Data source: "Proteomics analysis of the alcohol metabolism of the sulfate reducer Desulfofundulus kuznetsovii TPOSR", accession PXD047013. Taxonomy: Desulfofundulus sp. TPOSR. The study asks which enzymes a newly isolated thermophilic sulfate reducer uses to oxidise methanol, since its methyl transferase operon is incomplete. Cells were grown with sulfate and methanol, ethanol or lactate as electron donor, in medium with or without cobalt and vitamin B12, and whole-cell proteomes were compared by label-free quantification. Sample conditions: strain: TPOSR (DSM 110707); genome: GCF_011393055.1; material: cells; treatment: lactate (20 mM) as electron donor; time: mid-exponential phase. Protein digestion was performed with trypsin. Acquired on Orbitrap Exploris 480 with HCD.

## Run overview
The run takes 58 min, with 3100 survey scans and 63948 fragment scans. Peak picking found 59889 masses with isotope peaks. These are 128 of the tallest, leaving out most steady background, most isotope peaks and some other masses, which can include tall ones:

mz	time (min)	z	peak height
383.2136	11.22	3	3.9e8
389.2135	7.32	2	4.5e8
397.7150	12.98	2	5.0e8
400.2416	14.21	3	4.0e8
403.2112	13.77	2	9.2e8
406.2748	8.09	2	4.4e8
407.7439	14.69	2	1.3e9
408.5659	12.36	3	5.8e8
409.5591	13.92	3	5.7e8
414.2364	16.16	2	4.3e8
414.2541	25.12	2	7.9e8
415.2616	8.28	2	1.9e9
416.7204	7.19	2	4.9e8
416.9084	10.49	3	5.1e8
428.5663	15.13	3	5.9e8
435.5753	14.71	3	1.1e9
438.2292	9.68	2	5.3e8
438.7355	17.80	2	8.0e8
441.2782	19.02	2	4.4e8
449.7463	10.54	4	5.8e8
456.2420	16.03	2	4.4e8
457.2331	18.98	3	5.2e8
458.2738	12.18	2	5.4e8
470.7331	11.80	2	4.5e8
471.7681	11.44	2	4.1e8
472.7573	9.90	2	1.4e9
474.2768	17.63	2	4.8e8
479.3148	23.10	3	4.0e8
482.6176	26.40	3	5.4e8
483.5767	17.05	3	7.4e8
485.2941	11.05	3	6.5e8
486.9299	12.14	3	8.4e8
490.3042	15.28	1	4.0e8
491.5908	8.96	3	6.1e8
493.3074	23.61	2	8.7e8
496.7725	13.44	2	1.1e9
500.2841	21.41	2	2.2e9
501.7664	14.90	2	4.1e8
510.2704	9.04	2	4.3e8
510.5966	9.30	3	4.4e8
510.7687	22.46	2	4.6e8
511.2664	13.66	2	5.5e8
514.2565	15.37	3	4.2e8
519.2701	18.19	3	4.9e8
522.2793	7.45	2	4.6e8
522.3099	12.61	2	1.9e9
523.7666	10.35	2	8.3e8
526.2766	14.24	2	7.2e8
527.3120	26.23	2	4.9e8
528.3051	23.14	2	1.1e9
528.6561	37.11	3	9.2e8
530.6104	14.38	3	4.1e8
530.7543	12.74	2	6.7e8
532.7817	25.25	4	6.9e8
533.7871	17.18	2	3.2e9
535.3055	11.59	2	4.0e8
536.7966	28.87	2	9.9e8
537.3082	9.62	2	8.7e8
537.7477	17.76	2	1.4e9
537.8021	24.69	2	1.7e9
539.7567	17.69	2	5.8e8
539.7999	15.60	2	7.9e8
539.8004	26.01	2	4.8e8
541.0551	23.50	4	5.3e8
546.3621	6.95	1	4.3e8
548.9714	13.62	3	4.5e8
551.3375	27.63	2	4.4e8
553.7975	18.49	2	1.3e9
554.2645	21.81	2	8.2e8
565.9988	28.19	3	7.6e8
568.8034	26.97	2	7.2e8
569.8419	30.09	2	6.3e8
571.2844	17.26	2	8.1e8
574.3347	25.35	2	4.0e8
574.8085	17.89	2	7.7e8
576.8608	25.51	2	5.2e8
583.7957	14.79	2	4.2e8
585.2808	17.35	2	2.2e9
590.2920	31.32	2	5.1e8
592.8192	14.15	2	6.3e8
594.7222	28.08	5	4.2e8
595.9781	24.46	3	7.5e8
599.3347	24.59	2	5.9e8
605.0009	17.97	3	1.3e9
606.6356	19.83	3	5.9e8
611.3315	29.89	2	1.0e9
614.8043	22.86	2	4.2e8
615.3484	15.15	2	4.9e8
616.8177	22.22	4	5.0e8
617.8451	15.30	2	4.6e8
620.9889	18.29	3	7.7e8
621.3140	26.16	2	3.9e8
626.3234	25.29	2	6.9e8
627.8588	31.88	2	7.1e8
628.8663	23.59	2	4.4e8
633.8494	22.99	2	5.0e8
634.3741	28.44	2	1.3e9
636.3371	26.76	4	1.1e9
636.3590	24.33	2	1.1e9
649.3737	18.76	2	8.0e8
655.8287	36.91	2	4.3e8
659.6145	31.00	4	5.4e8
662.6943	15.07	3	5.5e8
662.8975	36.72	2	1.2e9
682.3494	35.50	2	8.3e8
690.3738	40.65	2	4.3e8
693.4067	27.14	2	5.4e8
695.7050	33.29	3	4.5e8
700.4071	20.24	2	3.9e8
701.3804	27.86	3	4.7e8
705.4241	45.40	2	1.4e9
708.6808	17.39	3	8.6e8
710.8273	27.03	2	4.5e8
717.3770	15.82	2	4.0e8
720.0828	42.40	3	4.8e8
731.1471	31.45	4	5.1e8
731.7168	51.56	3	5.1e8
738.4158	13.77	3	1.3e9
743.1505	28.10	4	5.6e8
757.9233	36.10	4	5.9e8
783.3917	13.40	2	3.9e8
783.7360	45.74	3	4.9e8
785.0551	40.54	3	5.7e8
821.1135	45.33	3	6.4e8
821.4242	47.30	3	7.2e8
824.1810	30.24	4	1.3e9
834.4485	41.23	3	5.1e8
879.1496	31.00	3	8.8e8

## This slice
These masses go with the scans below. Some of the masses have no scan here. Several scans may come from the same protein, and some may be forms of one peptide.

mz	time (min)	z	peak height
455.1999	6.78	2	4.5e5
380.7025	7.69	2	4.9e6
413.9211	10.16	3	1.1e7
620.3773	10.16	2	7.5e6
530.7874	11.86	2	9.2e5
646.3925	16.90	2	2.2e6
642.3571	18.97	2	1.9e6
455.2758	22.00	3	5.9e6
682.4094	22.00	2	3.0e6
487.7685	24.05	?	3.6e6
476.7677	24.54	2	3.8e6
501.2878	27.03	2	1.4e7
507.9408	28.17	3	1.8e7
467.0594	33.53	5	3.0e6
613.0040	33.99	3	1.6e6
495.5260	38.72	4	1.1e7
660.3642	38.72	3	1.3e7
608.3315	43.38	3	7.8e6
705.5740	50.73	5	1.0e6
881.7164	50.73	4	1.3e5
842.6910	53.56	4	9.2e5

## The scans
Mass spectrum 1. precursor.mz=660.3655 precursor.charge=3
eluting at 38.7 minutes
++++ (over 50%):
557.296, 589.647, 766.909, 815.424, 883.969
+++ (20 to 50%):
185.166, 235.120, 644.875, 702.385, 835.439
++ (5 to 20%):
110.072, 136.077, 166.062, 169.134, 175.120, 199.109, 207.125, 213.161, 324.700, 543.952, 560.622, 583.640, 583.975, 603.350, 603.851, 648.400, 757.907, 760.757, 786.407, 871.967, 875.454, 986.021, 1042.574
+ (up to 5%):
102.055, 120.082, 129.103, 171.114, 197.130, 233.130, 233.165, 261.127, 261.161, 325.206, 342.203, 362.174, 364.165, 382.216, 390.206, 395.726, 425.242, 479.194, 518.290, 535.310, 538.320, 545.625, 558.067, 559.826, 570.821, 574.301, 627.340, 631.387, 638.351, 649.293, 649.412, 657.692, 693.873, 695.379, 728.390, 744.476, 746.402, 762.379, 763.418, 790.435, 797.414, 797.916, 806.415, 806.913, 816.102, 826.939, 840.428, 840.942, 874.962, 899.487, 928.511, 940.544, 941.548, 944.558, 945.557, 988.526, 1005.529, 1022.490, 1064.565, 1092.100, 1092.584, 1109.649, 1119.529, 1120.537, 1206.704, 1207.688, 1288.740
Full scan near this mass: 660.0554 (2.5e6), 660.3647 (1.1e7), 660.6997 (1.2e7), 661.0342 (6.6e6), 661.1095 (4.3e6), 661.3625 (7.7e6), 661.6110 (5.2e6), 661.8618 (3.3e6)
Best candidate: VIPHEDGILLEDIFGRR
ID confidence: very high, 99%
Marked peaks: 102.055 is immonium E, 110.072 is immonium H, 120.082 is immonium F, 175.120 is y1, 185.166 is a2, 213.161 is b2, 324.700 is y5++, 364.165 is internal PHE, 382.216 is y6++, 479.194 is internal PHED, 518.290 is y4-NH3, 535.310 is y4, 557.296 is y14+++, 559.826 is y9++, 589.647 is y15+++, 627.340 is y16+++, 644.875 is y11++, 648.400 is y5, 649.293 is internal PHEDGI, 693.873 is y12-NH3++, 702.385 is y12++, 746.402 is y6-NH3, 757.907 is y13-H2O++, 763.418 is y6, 766.909 is y13++, 826.939 is y14-NH3++, 835.439 is y14++, 874.962 is y15-H2O++, 875.454 is y7-NH3, 883.969 is y15++, 988.526 is y8-NH3, 1288.740 is y11
Probable co-eluting peptide: TPYPVIDLLPEQKELDRLGGTMR/4 at m/z 661.11, with 199.109 is b2, 362.174 is b3, 786.407 is b7, 790.435 is y7, 899.487 is b8

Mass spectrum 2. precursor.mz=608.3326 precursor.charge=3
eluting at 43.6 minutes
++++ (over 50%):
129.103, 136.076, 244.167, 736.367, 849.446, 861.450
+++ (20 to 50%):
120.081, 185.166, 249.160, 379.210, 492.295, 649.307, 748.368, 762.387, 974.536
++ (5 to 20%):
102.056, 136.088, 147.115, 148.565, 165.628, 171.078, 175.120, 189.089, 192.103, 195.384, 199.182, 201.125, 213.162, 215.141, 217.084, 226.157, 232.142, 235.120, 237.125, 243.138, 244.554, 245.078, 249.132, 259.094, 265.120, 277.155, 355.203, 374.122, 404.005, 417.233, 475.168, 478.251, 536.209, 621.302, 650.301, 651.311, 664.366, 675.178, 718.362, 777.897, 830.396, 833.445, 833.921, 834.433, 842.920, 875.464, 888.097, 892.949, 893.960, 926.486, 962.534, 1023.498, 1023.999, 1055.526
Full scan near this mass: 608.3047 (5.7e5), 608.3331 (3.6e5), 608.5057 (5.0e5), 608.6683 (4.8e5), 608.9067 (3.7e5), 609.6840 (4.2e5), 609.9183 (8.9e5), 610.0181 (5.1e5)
Relative to scan 1, the neutral mass is about 156.10 Da lighter. Recurring here: that scan's b2 and y1. Moved by the same mass: scan 1's y4 to 379.210 (y3 here), y5 to 492.295 (y4 here).
Best candidate: VIPHEDGILLEDIFGR
ID confidence: very high, 99%
Marked peaks: 102.056 is immonium E, 120.081 is immonium F, 175.120 is y1, 185.166 is a2, 213.162 is b2, 232.142 is y2, 379.210 is y3, 492.295 is y4, 536.209 is internal PHEDG, 718.362 is y6-H2O, 736.367 is y6, 748.368 is b7, 849.446 is y7, 861.450 is b8, 962.534 is y8, 974.536 is b9

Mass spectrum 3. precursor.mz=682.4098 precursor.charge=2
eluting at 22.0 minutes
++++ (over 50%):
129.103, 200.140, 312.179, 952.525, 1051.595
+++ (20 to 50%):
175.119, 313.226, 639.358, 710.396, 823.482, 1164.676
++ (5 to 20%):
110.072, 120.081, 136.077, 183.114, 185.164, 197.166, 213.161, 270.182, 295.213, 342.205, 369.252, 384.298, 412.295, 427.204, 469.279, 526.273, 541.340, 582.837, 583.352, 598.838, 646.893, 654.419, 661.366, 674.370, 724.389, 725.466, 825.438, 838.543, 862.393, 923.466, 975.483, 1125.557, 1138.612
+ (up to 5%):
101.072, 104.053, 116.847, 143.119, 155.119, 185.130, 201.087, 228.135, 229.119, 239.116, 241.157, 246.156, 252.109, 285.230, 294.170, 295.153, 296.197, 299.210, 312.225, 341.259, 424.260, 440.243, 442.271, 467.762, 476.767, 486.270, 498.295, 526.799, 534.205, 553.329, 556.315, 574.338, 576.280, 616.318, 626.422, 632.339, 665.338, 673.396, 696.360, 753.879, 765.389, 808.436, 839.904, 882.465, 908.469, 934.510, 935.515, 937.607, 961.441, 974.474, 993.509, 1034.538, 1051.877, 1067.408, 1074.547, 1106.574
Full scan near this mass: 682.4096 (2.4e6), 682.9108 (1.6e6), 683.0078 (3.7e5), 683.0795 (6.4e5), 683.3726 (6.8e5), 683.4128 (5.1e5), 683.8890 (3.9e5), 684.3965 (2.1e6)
Best candidate: AKIVELALVDHR
ID confidence: very high, 99%
Marked peaks: 110.072 is immonium H, 175.119 is y1, 183.114 is b2-NH3, 185.130 is internal LA, 185.164 is internal IV-CO, 200.140 is b2, 213.161 is internal IV, 229.119 is internal VE, 285.230 is a3, 294.170 is y2-H2O, 295.153 is y2-NH3, 295.213 is b3-H2O, 296.197 is b3-NH3, 312.179 is y2, 313.226 is b3, 342.205 is internal IVE, 384.298 is a4, 412.295 is b4, 427.204 is y3, 467.762 is y8-H2O++, 476.767 is y8++, 526.273 is y4, 541.340 is b5, 574.338 is y10-NH3++, 582.837 is y10++, 626.422 is a6, 639.358 is y5, 646.893 is y11++, 654.419 is b6, 673.396 is precursor-H2O++, 710.396 is y6, 725.466 is b7, 823.482 is y7, 838.543 is b8, 934.510 is y8-H2O, 935.515 is y8-H2O M+1, 937.607 is b9, 952.525 is y8, 1051.595 is y9, 1164.676 is y10

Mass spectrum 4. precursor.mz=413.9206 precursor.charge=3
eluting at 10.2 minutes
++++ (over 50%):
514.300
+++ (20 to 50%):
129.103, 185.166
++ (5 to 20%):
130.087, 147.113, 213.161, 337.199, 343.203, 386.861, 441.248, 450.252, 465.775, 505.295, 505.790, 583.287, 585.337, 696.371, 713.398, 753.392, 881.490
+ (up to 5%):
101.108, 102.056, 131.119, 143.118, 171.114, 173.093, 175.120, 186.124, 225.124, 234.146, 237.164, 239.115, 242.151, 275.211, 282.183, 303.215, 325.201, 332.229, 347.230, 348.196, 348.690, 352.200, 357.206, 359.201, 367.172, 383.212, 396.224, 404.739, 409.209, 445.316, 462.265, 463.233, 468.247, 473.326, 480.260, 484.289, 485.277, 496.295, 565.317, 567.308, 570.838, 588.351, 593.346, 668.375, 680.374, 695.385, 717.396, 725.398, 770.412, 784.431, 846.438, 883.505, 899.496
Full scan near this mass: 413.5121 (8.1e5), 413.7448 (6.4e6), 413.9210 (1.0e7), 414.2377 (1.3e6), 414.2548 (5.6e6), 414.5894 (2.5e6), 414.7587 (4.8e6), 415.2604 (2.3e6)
Best candidate: VIPAREELGKK
ID confidence: very high, 99%
Marked peaks: 101.108 is immonium K, 102.056 is immonium E, 129.103 is y1-H2O, 130.087 is y1-NH3, 143.118 is internal LG-CO, 147.113 is y1, 171.114 is internal LG, 185.166 is a2, 186.124 is internal GK, 213.161 is b2, 275.211 is y2, 282.183 is internal IPA, 325.201 is internal PAR, 332.229 is y3, 343.203 is y6-H2O++, 352.200 is y6++, 445.316 is y4, 465.775 is y8++, 505.295 is y9-H2O++, 505.790 is y9-NH3++, 514.300 is y9++, 570.838 is y10++, 583.287 is internal PAREE, 696.371 is internal PAREEL

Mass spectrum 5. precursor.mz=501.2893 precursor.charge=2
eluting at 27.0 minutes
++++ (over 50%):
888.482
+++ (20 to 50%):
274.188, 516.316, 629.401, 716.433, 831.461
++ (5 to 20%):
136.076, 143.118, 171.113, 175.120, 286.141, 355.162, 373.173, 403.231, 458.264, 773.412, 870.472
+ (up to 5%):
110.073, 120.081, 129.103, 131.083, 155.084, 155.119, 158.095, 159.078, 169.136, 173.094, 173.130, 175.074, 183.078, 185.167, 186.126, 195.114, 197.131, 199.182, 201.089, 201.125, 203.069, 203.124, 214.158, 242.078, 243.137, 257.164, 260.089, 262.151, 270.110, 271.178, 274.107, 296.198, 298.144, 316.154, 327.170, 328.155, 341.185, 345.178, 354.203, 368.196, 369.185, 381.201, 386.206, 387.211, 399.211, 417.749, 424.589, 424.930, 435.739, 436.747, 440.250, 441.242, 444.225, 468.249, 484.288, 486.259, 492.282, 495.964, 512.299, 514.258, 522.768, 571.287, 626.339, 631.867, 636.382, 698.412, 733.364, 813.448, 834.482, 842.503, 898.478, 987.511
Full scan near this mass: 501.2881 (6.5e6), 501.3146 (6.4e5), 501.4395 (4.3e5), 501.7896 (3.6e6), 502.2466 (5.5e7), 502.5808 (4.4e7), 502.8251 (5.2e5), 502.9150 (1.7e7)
Best candidate: LGDSLLEVR
ID confidence: very high, 99%
Marked peaks: 143.118 is a2, 158.095 is y1-NH3, 171.113 is b2, 173.130 is internal SL-CO, 175.074 is internal DS-CO, 175.120 is y1, 201.125 is internal SL, 203.069 is internal DS, 242.078 is internal GDS-H2O, 243.137 is internal LE, 257.164 is y2-NH3, 260.089 is internal GDS, 274.188 is y2, 286.141 is b3, 298.144 is internal DSL-H2O, 316.154 is internal DSL, 345.178 is a4, 355.162 is b4-H2O, 373.173 is b4, 386.206 is y3-NH3, 403.231 is y3, 435.739 is y8-H2O++, 458.264 is a5, 468.249 is b5-H2O, 486.259 is b5, 492.282 is precursor-H2O++, 516.316 is y4, 629.401 is y5, 716.433 is y6, 813.448 is y7-H2O, 831.461 is y7, 870.472 is y8-H2O, 888.482 is y8
Probable co-eluting peptide: EAYPGDVFNLHSR/3 at m/z 502.25, with 201.089 is b2, 262.151 is y2, 399.211 is y3, 512.299 is y4, 626.339 is y5, 773.412 is y6, 987.511 is y8

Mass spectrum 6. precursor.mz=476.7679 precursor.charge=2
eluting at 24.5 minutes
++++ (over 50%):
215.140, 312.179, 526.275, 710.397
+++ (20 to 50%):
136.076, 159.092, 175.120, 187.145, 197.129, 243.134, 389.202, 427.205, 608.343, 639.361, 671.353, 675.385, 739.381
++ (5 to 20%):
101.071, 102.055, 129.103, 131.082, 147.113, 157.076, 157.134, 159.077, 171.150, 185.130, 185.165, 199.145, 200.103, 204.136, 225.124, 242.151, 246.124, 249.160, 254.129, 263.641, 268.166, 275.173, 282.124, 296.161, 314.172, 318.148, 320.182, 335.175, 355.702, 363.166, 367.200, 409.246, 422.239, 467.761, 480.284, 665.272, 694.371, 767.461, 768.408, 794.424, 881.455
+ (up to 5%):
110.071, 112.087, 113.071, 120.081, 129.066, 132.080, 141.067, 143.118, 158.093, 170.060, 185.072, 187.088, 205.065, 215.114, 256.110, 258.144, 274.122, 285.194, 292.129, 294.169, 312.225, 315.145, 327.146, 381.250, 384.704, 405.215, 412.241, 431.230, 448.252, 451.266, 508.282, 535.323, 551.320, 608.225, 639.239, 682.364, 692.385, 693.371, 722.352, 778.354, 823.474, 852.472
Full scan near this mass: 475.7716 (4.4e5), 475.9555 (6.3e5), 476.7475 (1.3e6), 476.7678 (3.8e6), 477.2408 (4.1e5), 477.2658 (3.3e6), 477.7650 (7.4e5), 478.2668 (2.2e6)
Against scan 3, this peptide measures about 411.28 Da lighter. Shared peaks include scan 3's y1, y2, y3, y4, y5, y6 and y7. Shifted by that mass: scan 3's b6 to 243.134 (b2 here).
Best candidate: ELALVDHR
ID confidence: very high, 99%
Marked peaks: 102.055 is a1, 110.071 is immonium H, 112.087 is immonium R-NH3, 157.134 is internal LA-CO, 158.093 is y1-NH3, 175.120 is y1, 185.130 is internal LA, 215.140 is a2, 225.124 is b2-H2O, 243.134 is b2, 263.641 is y4++, 294.169 is y2-H2O, 296.161 is b3-H2O, 312.179 is y2, 314.172 is b3, 320.182 is y5++, 355.702 is y6++, 409.246 is b4-H2O, 412.241 is y7++, 427.205 is y3, 467.761 is precursor-H2O++, 526.275 is y4, 639.361 is y5, 692.385 is y6-H2O, 693.371 is y6-NH3, 710.397 is y6, 823.474 is y7

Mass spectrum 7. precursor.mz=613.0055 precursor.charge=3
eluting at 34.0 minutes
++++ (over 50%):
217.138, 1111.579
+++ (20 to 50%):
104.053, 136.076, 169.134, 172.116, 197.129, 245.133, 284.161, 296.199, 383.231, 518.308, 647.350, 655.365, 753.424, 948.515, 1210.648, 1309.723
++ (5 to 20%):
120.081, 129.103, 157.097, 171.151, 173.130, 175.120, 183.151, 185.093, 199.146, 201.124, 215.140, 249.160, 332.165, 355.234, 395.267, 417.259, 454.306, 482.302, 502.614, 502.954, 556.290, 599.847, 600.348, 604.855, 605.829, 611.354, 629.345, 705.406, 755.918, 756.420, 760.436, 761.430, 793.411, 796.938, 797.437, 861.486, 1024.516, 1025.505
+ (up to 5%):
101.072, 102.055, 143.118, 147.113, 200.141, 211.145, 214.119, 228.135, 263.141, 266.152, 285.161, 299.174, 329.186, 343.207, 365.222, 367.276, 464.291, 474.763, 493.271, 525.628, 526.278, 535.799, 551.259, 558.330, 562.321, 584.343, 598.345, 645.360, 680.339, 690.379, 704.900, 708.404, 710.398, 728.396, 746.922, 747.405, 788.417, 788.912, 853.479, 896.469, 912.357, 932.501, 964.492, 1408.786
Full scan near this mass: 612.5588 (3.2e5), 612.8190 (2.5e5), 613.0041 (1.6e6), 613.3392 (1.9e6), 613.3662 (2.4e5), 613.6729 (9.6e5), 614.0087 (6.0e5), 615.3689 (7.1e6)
Best candidate: MLSPVVVYSTLETGGKR
ID confidence: very high, 99%
Marked peaks: 102.055 is immonium E, 104.053 is immonium M, 136.076 is immonium Y, 157.097 is internal SP-CO, 169.134 is internal PV-CO, 171.151 is internal VV-CO, 173.130 is internal LS-CO, 175.120 is y1, 185.093 is internal SP, 197.129 is internal PV, 199.146 is internal VV, 201.124 is internal LS, 215.140 is internal TL, 217.138 is a2, 245.133 is b2, 263.141 is internal VY, 266.152 is internal SPV-H2O, 284.161 is internal SPV, 296.199 is internal PVV, 332.165 is b3, 343.207 is y3-NH3, 383.231 is internal SPVV, 395.267 is internal PVVV, 417.259 is y4, 474.763 is y9++, 502.614 is y14+++, 518.308 is y5, 556.290 is y10++, 558.330 is internal PVVVY, 605.829 is y11++, 629.345 is y6-H2O, 645.360 is internal PVVVYS, 647.350 is y6, 655.365 is y12++, 704.900 is y13++, 705.406 is y13++ M+1, 753.424 is y14++, 760.436 is y7, 788.417 is y15-NH3++, 788.912 is y15-NH3++ M+1, 796.938 is y15++, 797.437 is y15++ M+1, 853.479 is y16++, 861.486 is y8, 948.515 is y9, 1111.579 is y10, 1210.648 is y11, 1309.723 is y12, 1408.786 is y13

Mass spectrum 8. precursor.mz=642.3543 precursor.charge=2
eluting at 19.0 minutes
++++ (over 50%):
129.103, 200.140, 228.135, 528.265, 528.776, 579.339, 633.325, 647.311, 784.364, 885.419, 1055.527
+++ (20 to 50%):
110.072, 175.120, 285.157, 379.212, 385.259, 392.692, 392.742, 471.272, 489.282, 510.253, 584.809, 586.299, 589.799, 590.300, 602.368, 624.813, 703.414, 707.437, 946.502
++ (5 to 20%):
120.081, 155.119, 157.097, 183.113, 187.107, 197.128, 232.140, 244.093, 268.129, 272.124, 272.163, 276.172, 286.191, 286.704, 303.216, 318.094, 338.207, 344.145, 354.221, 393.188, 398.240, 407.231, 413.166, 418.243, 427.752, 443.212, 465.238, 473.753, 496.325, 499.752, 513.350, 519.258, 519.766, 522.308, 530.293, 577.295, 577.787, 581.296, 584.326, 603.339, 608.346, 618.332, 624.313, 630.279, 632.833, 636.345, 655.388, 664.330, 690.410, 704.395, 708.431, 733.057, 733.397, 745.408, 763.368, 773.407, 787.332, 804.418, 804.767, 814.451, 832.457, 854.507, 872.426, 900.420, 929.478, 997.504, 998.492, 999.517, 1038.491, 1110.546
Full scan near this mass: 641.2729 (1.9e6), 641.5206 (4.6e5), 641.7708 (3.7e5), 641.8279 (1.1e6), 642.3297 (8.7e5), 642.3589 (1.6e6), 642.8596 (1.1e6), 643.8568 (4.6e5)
Best candidate: no confident match

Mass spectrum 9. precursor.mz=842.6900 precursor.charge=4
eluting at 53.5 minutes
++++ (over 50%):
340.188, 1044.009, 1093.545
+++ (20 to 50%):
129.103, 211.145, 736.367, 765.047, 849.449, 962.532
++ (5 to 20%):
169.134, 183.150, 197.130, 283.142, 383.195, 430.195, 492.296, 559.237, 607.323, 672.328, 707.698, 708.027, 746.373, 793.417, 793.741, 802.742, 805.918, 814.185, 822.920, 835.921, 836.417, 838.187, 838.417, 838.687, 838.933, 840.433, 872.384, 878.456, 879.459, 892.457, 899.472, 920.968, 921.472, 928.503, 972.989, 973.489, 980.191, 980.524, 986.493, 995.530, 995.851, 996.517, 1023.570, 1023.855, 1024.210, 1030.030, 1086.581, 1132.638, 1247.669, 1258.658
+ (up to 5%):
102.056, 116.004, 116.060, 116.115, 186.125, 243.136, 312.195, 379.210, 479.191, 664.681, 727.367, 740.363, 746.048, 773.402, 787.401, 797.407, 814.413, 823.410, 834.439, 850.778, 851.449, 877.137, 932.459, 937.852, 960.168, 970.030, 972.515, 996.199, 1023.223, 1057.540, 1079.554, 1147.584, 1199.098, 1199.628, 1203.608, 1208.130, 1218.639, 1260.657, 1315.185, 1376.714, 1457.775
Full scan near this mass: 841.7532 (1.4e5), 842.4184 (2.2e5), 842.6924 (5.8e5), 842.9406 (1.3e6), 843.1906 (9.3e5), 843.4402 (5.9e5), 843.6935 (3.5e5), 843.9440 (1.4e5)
Relative to scan 2, the neutral mass is about 1544.75 Da heavier. Shared peaks include that scan's y3, y4, y6, y7 and y8.
Best candidate: DGKEELFLENVDRVIPHEDGILLEDIFGR
ID confidence: very high, 99%
Marked peaks: 102.056 is immonium E, 283.142 is b3-H2O, 379.210 is y3, 430.195 is b4, 479.191 is internal PHED, 492.296 is y4, 559.237 is b5, 607.323 is y5, 664.681 is b17+++, 672.328 is b6, 707.698 is b18+++, 708.027 is b18+++ M+1, 736.367 is y6, 746.048 is b19+++, 765.047 is b20+++, 797.407 is y14-NH3++, 802.742 is b21+++, 805.918 is y14++, 814.413 is b14-NH3++, 822.920 is b14++, 838.187 is precursor-H2O++++, 840.433 is b22+++, 849.449 is y7, 879.459 is b15++, 899.472 is y23+++, 962.532 is y8, 980.191 is y25+++, 980.524 is y25+++ M+1, 996.517 is b17++, 1132.638 is y10, 1203.608 is b21++, 1218.639 is y21++, 1247.669 is y11, 1376.714 is y12

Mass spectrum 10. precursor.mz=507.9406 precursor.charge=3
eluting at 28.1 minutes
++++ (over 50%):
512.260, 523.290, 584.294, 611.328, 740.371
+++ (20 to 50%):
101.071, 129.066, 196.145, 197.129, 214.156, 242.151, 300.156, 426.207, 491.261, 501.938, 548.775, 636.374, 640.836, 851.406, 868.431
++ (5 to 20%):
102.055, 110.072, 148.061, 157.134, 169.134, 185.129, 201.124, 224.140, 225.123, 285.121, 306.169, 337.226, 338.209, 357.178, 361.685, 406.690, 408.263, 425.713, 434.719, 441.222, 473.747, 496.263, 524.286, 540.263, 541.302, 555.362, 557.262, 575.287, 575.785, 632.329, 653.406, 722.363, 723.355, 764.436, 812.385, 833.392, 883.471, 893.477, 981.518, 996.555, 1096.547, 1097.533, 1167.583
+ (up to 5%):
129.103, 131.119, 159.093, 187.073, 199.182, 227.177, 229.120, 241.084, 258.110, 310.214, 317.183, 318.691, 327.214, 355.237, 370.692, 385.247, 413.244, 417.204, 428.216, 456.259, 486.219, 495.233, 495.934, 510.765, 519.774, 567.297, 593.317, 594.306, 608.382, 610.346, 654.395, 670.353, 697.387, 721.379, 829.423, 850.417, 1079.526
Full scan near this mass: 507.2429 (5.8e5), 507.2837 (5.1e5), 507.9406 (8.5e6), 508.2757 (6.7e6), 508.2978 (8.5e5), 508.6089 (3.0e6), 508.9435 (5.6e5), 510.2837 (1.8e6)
Best candidate: QIIADLQEVARHE
ID confidence: very high, 99%
Marked peaks: 101.071 is a1, 102.055 is immonium E, 110.072 is immonium H, 148.061 is y1, 157.134 is internal IA-CO, 185.129 is internal IA, 187.073 is internal AD, 199.182 is internal II-CO, 201.124 is internal DL-CO, 214.156 is a2, 224.140 is b2-H2O, 225.123 is b2-NH3, 227.177 is internal II, 229.120 is internal DL, 242.151 is b2, 258.110 is internal QE, 285.121 is y2, 300.156 is internal IAD, 306.169 is y5++, 327.214 is internal VAR, 337.226 is b3-H2O, 338.209 is b3-NH3, 355.237 is b3, 357.178 is internal DLQ, 361.685 is y6-H2O++, 370.692 is y6++, 408.263 is b4-H2O, 413.244 is internal IIAD, 425.713 is y7-H2O++, 426.207 is y7-NH3++, 428.216 is internal ADLQ, 434.719 is y7++, 441.222 is y3, 456.259 is internal EVAR, 486.219 is internal DLQE, 491.261 is y8++, 495.233 is y4-NH3, 501.938 is precursor-H2O+++, 512.260 is y4, 523.290 is b5-H2O, 540.263 is y9-NH3++, 541.302 is b5, 548.775 is y9++, 575.287 is y10-H2O++, 575.785 is y10-NH3++, 584.294 is y10++, 593.317 is y5-H2O, 594.306 is y5-NH3, 610.346 is b11-H2O++, 611.328 is y5, 632.329 is y11-NH3++, 636.374 is b6-H2O, 640.836 is y11++, 722.363 is y6-H2O, 740.371 is y6, 764.436 is b7-H2O, 850.417 is y7-H2O, 851.406 is y7-NH3, 868.431 is y7, 893.477 is b8-H2O, 981.518 is y8, 1079.526 is y9-NH3, 1096.547 is y9, 1167.583 is y10

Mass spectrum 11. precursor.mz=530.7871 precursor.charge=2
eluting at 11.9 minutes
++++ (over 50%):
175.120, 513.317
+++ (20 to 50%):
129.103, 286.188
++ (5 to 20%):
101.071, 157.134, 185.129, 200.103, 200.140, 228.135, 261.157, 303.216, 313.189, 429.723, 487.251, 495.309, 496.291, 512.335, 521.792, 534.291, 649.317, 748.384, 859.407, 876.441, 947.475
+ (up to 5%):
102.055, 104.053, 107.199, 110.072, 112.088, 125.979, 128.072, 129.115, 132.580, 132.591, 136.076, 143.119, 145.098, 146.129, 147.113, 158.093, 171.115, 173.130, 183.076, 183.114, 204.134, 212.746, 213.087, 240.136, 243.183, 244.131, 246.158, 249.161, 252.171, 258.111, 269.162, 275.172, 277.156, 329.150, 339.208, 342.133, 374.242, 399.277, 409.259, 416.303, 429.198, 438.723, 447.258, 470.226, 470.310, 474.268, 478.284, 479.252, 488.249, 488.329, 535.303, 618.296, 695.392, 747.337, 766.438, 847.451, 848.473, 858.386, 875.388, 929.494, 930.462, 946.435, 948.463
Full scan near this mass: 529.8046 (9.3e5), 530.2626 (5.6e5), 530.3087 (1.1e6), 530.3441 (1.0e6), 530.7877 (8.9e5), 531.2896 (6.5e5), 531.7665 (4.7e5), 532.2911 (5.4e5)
Best candidate: LAQVDSSVGGK
ID confidence: very high, 99%
Marked peaks: 101.071 is immonium Q, 129.103 is y1-H2O, 147.113 is y1, 157.134 is a2, 185.129 is b2, 204.134 is y2, 244.131 is y3-NH3, 261.157 is y3, 313.189 is b3, 429.723 is y9-H2O++, 438.723 is y9++, 447.258 is y5, 534.291 is y6, 649.317 is y7, 748.384 is y8, 859.407 is y9-NH3, 876.441 is y9, 930.462 is y10-NH3, 947.475 is y10

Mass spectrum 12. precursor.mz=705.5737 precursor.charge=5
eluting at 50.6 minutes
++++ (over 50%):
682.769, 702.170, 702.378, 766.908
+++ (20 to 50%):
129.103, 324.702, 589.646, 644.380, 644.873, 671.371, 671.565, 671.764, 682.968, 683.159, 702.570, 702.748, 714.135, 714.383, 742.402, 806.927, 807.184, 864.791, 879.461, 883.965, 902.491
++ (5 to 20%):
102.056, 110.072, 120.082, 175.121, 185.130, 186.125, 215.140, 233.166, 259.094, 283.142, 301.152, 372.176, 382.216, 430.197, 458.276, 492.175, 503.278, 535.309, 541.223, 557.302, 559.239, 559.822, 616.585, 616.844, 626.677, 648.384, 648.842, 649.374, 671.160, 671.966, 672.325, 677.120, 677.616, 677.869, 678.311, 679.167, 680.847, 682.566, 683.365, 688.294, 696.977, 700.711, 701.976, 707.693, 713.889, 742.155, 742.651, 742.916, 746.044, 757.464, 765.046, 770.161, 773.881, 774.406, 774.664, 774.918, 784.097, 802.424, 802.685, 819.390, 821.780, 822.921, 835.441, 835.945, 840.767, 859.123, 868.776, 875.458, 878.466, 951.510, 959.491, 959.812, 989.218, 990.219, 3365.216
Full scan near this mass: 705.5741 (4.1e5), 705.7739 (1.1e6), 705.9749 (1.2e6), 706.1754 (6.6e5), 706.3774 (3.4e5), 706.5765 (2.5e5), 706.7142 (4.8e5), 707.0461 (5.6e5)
Compared with scan 9, this peptide measures about 156.10 Da heavier. Recurring here: that scan's b4, b5, b6, b14++, b15++, b18+++, b19+++ and b20+++. Shifted by that mass, divided by the ion's charge: that scan's y3 to 535.309 (y4 here), y14++ to 883.965 (y15++ here), y23+++ to 951.510 (y24+++ here).
Best candidate: DGKEELFLENVDRVIPHEDGILLEDIFGRR
ID confidence: very high, 99%
Marked peaks: 102.056 is immonium E, 110.072 is immonium H, 120.082 is immonium F, 175.121 is y1, 186.125 is internal GK, 259.094 is internal EE, 283.142 is b3-H2O, 301.152 is b3, 324.702 is y5++, 372.176 is internal EEL, 382.216 is y6++, 430.197 is b4, 503.278 is y8++, 535.309 is y4, 541.223 is b5-H2O, 557.302 is y14+++, 559.239 is b5, 559.822 is y9++, 589.646 is y15+++, 644.873 is y11++, 671.160 is y28^5, 672.325 is b6, 682.566 is y29^5, 701.976 is precursor-H2O^5, 702.170 is precursor-NH3^5, 702.378 is y12++, 707.693 is b18+++, 746.044 is b19+++, 765.046 is b20+++, 766.908 is y13++, 819.390 is b7, 821.780 is y21+++, 822.921 is b14++, 835.441 is y14++, 835.945 is y14++ M+1, 864.791 is y22+++, 875.458 is y15-NH3++, 879.461 is b15++, 883.965 is y15++, 902.491 is y23+++, 951.510 is y24+++, 959.491 is b25+++, 989.218 is y25+++

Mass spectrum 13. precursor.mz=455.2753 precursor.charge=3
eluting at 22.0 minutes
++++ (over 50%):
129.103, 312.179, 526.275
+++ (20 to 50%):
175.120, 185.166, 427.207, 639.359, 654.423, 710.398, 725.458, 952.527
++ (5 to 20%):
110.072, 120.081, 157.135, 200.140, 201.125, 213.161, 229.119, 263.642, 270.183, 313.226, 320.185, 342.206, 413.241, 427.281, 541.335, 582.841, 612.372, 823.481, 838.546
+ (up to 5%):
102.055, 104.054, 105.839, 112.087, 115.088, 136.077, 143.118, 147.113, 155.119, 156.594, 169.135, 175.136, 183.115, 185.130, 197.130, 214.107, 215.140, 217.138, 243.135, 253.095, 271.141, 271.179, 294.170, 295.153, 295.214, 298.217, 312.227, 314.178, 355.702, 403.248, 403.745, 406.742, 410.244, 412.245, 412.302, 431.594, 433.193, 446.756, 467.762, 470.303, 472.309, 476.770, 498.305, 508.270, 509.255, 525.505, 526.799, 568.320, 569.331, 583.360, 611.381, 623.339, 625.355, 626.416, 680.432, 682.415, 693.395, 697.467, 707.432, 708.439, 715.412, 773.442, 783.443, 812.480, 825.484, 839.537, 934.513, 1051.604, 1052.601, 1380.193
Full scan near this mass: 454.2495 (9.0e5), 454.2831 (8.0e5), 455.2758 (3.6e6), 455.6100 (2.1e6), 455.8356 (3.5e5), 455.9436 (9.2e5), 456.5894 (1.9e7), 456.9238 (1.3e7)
Same neutral mass as scan 3, at another charge and at about the same time. Shared peaks include scan 3's y4, y5, y6, y7, y8, y8++, y9 and y10++.
Best candidate: AKIVELALVDHR
ID confidence: very high, 99%
Marked peaks: 102.055 is immonium E, 110.072 is immonium H, 112.087 is immonium R-NH3, 156.594 is y2++, 157.135 is internal LA-CO, 175.120 is y1, 183.115 is b2-NH3, 185.130 is internal LA, 185.166 is internal IV-CO, 200.140 is b2, 201.125 is internal VE-CO, 213.161 is internal IV, 214.107 is y3++, 215.140 is internal EL-CO, 229.119 is internal VE, 243.135 is internal EL, 253.095 is internal DH, 263.642 is y4++, 294.170 is y2-H2O, 295.153 is y2-NH3, 295.214 is b3-H2O, 312.179 is y2, 313.226 is b3, 320.185 is y5++, 342.206 is internal IVE, 355.702 is y6++, 412.245 is y7++, 413.241 is internal VELA, 427.207 is y3, 431.594 is y11+++, 467.762 is y8-H2O++, 470.303 is internal KIVE, 476.770 is y8++, 508.270 is y4-H2O, 509.255 is y4-NH3, 526.275 is y4, 541.335 is b5, 582.841 is y10++, 639.359 is y5, 654.423 is b6, 697.467 is a7, 708.439 is b7-NH3, 710.398 is y6, 725.458 is b7, 823.481 is y7, 838.546 is b8, 934.513 is y8-H2O, 952.527 is y8, 1051.604 is y9, 1052.601 is y9 M+1

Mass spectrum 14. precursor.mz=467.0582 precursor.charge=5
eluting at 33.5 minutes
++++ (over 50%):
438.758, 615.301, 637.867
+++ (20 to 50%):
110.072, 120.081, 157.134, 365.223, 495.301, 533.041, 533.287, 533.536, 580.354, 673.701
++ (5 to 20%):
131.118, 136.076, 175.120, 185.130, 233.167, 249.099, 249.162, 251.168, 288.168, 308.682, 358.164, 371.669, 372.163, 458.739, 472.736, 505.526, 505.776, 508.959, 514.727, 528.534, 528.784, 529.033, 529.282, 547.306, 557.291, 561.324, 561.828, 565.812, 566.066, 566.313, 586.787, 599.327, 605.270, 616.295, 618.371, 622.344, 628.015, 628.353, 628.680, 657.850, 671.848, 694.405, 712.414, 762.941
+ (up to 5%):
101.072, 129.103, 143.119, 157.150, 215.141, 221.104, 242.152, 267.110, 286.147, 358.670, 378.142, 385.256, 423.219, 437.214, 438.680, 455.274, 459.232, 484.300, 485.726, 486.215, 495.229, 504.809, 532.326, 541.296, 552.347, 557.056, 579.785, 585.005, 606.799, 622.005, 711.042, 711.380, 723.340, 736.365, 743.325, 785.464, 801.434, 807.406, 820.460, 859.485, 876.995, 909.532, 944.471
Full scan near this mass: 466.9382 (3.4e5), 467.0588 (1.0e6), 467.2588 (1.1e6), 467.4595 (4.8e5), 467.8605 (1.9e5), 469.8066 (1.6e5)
Best candidate: ALQHEIDHLDGILFIDRAVR
ID confidence: very high, 99%
Marked peaks: 101.072 is immonium Q, 110.072 is immonium H, 120.081 is immonium F, 157.134 is a2, 175.120 is y1, 185.130 is b2, 242.152 is internal LQ, 249.099 is internal HE-H2O, 251.168 is y4++, 267.110 is internal HE, 308.682 is y5++, 358.164 is internal EID, 365.223 is y6++, 438.758 is y7++, 472.736 is b8++, 484.300 is y4-NH3, 495.301 is y8++, 508.959 is y13+++, 529.282 is b9++, 547.306 is y14+++, 580.354 is y10++, 585.005 is y15+++, 586.787 is b10++, 599.327 is y5-NH3, 615.301 is b11++, 628.015 is y16+++, 628.353 is y16+++ M+1, 637.867 is y11++, 671.848 is b12++, 673.701 is y17+++, 694.405 is y12++, 712.414 is y6-NH3, 762.941 is y13++, 807.406 is b7, 820.460 is y14++, 859.485 is y7-NH3, 876.995 is y15++, 944.471 is b8

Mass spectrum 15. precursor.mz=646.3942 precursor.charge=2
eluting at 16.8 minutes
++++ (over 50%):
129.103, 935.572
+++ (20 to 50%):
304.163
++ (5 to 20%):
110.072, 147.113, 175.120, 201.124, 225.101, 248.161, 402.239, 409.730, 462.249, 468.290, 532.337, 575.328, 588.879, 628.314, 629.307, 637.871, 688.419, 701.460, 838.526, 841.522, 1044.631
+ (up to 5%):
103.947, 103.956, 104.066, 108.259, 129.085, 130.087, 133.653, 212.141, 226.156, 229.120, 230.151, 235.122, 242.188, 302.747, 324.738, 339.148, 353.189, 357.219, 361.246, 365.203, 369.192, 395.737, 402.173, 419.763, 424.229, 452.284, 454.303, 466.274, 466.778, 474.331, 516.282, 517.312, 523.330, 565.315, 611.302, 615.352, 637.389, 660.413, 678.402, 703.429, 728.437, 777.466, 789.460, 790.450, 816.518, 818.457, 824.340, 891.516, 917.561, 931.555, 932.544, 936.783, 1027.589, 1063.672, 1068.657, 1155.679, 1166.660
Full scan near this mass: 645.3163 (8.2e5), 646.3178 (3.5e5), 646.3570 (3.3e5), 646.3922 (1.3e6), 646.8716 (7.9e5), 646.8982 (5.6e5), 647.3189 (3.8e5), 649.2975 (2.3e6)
Best candidate: DIKPHNILITK
ID confidence: moderate, 65%
Close rivals: DIKPHNILLTK - very low, 35%
Marked peaks for the first candidate: 110.072 is immonium H, 129.103 is y1-H2O, 130.087 is y1-NH3, 147.113 is y1, 201.124 is a2, 226.156 is internal KP, 229.120 is b2, 230.151 is y2-H2O, 235.122 is internal PH, 242.188 is internal IK, 248.161 is y2, 353.189 is b6++, 357.219 is b3, 361.246 is y3, 409.730 is b7++, 419.763 is y7++, 454.303 is internal NILI, 462.249 is internal PHNI, 466.274 is b8++, 468.290 is y8++, 474.331 is y4, 523.330 is y9-H2O++, 532.337 is y9++, 588.879 is y10++, 637.389 is precursor-H2O++, 688.419 is internal PHNILI, 701.460 is y6, 818.457 is b7, 838.526 is y7, 917.561 is y8-H2O, 935.572 is y8, 1044.631 is b9, 1063.672 is y9

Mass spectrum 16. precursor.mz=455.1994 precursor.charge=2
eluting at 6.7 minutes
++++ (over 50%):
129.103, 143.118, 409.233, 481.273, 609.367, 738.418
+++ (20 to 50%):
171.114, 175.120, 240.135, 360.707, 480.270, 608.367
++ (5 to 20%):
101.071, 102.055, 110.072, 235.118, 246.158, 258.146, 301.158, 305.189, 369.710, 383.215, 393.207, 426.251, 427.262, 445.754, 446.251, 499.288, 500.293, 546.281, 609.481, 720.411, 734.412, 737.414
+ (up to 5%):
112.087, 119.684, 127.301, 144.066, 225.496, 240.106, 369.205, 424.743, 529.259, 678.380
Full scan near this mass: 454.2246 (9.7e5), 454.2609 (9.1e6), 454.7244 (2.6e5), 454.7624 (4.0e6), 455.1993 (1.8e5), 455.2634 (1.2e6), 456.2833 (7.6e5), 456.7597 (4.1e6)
Best candidate: DTM[Oxidation]YHAR
ID confidence: high, 90%
Marked peaks: 110.072 is immonium H, 112.087 is immonium R-NH3, 175.120 is y1, 246.158 is y2, 383.215 is y3, 529.259 is y4-NH3, 546.281 is y4

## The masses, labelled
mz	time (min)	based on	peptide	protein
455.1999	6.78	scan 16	DTM[Oxidation]YHAR	def
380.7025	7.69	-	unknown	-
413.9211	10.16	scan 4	VIPAREELGKK	4Fe-4S dicluster domain-containing protein (A0A1M6DHD7)
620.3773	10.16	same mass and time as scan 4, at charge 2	VIPAREELGKK	4Fe-4S dicluster domain-containing protein (A0A1M6DHD7)
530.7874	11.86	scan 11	LAQVDSSVGGK	aroB
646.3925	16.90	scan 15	DIKPHNILITK (I or L uncertain)	non-specific serine/threonine protein kinase (A0A1M6BP58)
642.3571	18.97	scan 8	unknown	-
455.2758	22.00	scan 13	AKIVELALVDHR	Predicted RNA-binding protein (A0A1M6C2Q7)
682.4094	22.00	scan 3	AKIVELALVDHR	Predicted RNA-binding protein (A0A1M6C2Q7)
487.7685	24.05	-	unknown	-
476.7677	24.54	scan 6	ELALVDHR	Predicted RNA-binding protein (A0A1M6C2Q7)
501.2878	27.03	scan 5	LGDSLLEVR	CRISPR-associated protein, Cas6 family (A0A1M6GEK9)
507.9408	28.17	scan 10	QIIADLQEVARHE	4Fe-4S dicluster domain-containing protein (A0A1M6DHD7)
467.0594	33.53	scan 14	ALQHEIDHLDGILFIDRAVR	def
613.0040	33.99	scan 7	MLSPVVVYSTLETGGKR	CRISPR-associated protein, Cas6 family (A0A1M6GEK9)
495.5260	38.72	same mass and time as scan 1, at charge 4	VIPHEDGILLEDIFGRR	Predicted RNA-binding protein (A0A1M6C2Q7)
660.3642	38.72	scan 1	VIPHEDGILLEDIFGRR	Predicted RNA-binding protein (A0A1M6C2Q7)
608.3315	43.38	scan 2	VIPHEDGILLEDIFGR	Predicted RNA-binding protein (A0A1M6C2Q7)
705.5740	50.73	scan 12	DGKEELFLENVDRVIPHEDGILLEDIFGRR	Predicted RNA-binding protein (A0A1M6C2Q7)
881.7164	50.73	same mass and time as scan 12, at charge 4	DGKEELFLENVDRVIPHEDGILLEDIFGRR	Predicted RNA-binding protein (A0A1M6C2Q7)
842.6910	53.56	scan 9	DGKEELFLENVDRVIPHEDGILLEDIFGR	Predicted RNA-binding protein (A0A1M6C2Q7)

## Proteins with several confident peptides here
- Scans 1, 2, 3, 6, 9, 12 and 13: 6 peptides of Predicted RNA-binding protein (SAMN02745219_00572, A0A1M6C2Q7, Desulfofundulus thermosubterraneus). These scans cover residues 11-40 and 45-56 of its 63 residues.
- Scans 4 and 10: 2 peptides of 4Fe-4S dicluster domain-containing protein (SAMN02745219_00916, A0A1M6DHD7, Desulfofundulus thermosubterraneus). These scans cover residues 193-203 and 334-346 of its 346 residues.
- Scans 5 and 7: 2 peptides of CRISPR-associated protein, Cas6 family (SAMN02745219_01706, A0A1M6GEK9, Desulfofundulus thermosubterraneus). These scans cover residues 124-132 and 150-166 of its 286 residues.
- Scans 14 and 16: 2 peptides of Peptide deformylase (def, A0A1M6BPS5, Desulfofundulus thermosubterraneus). These scans cover residues 37-43 and 127-146 of its 154 residues.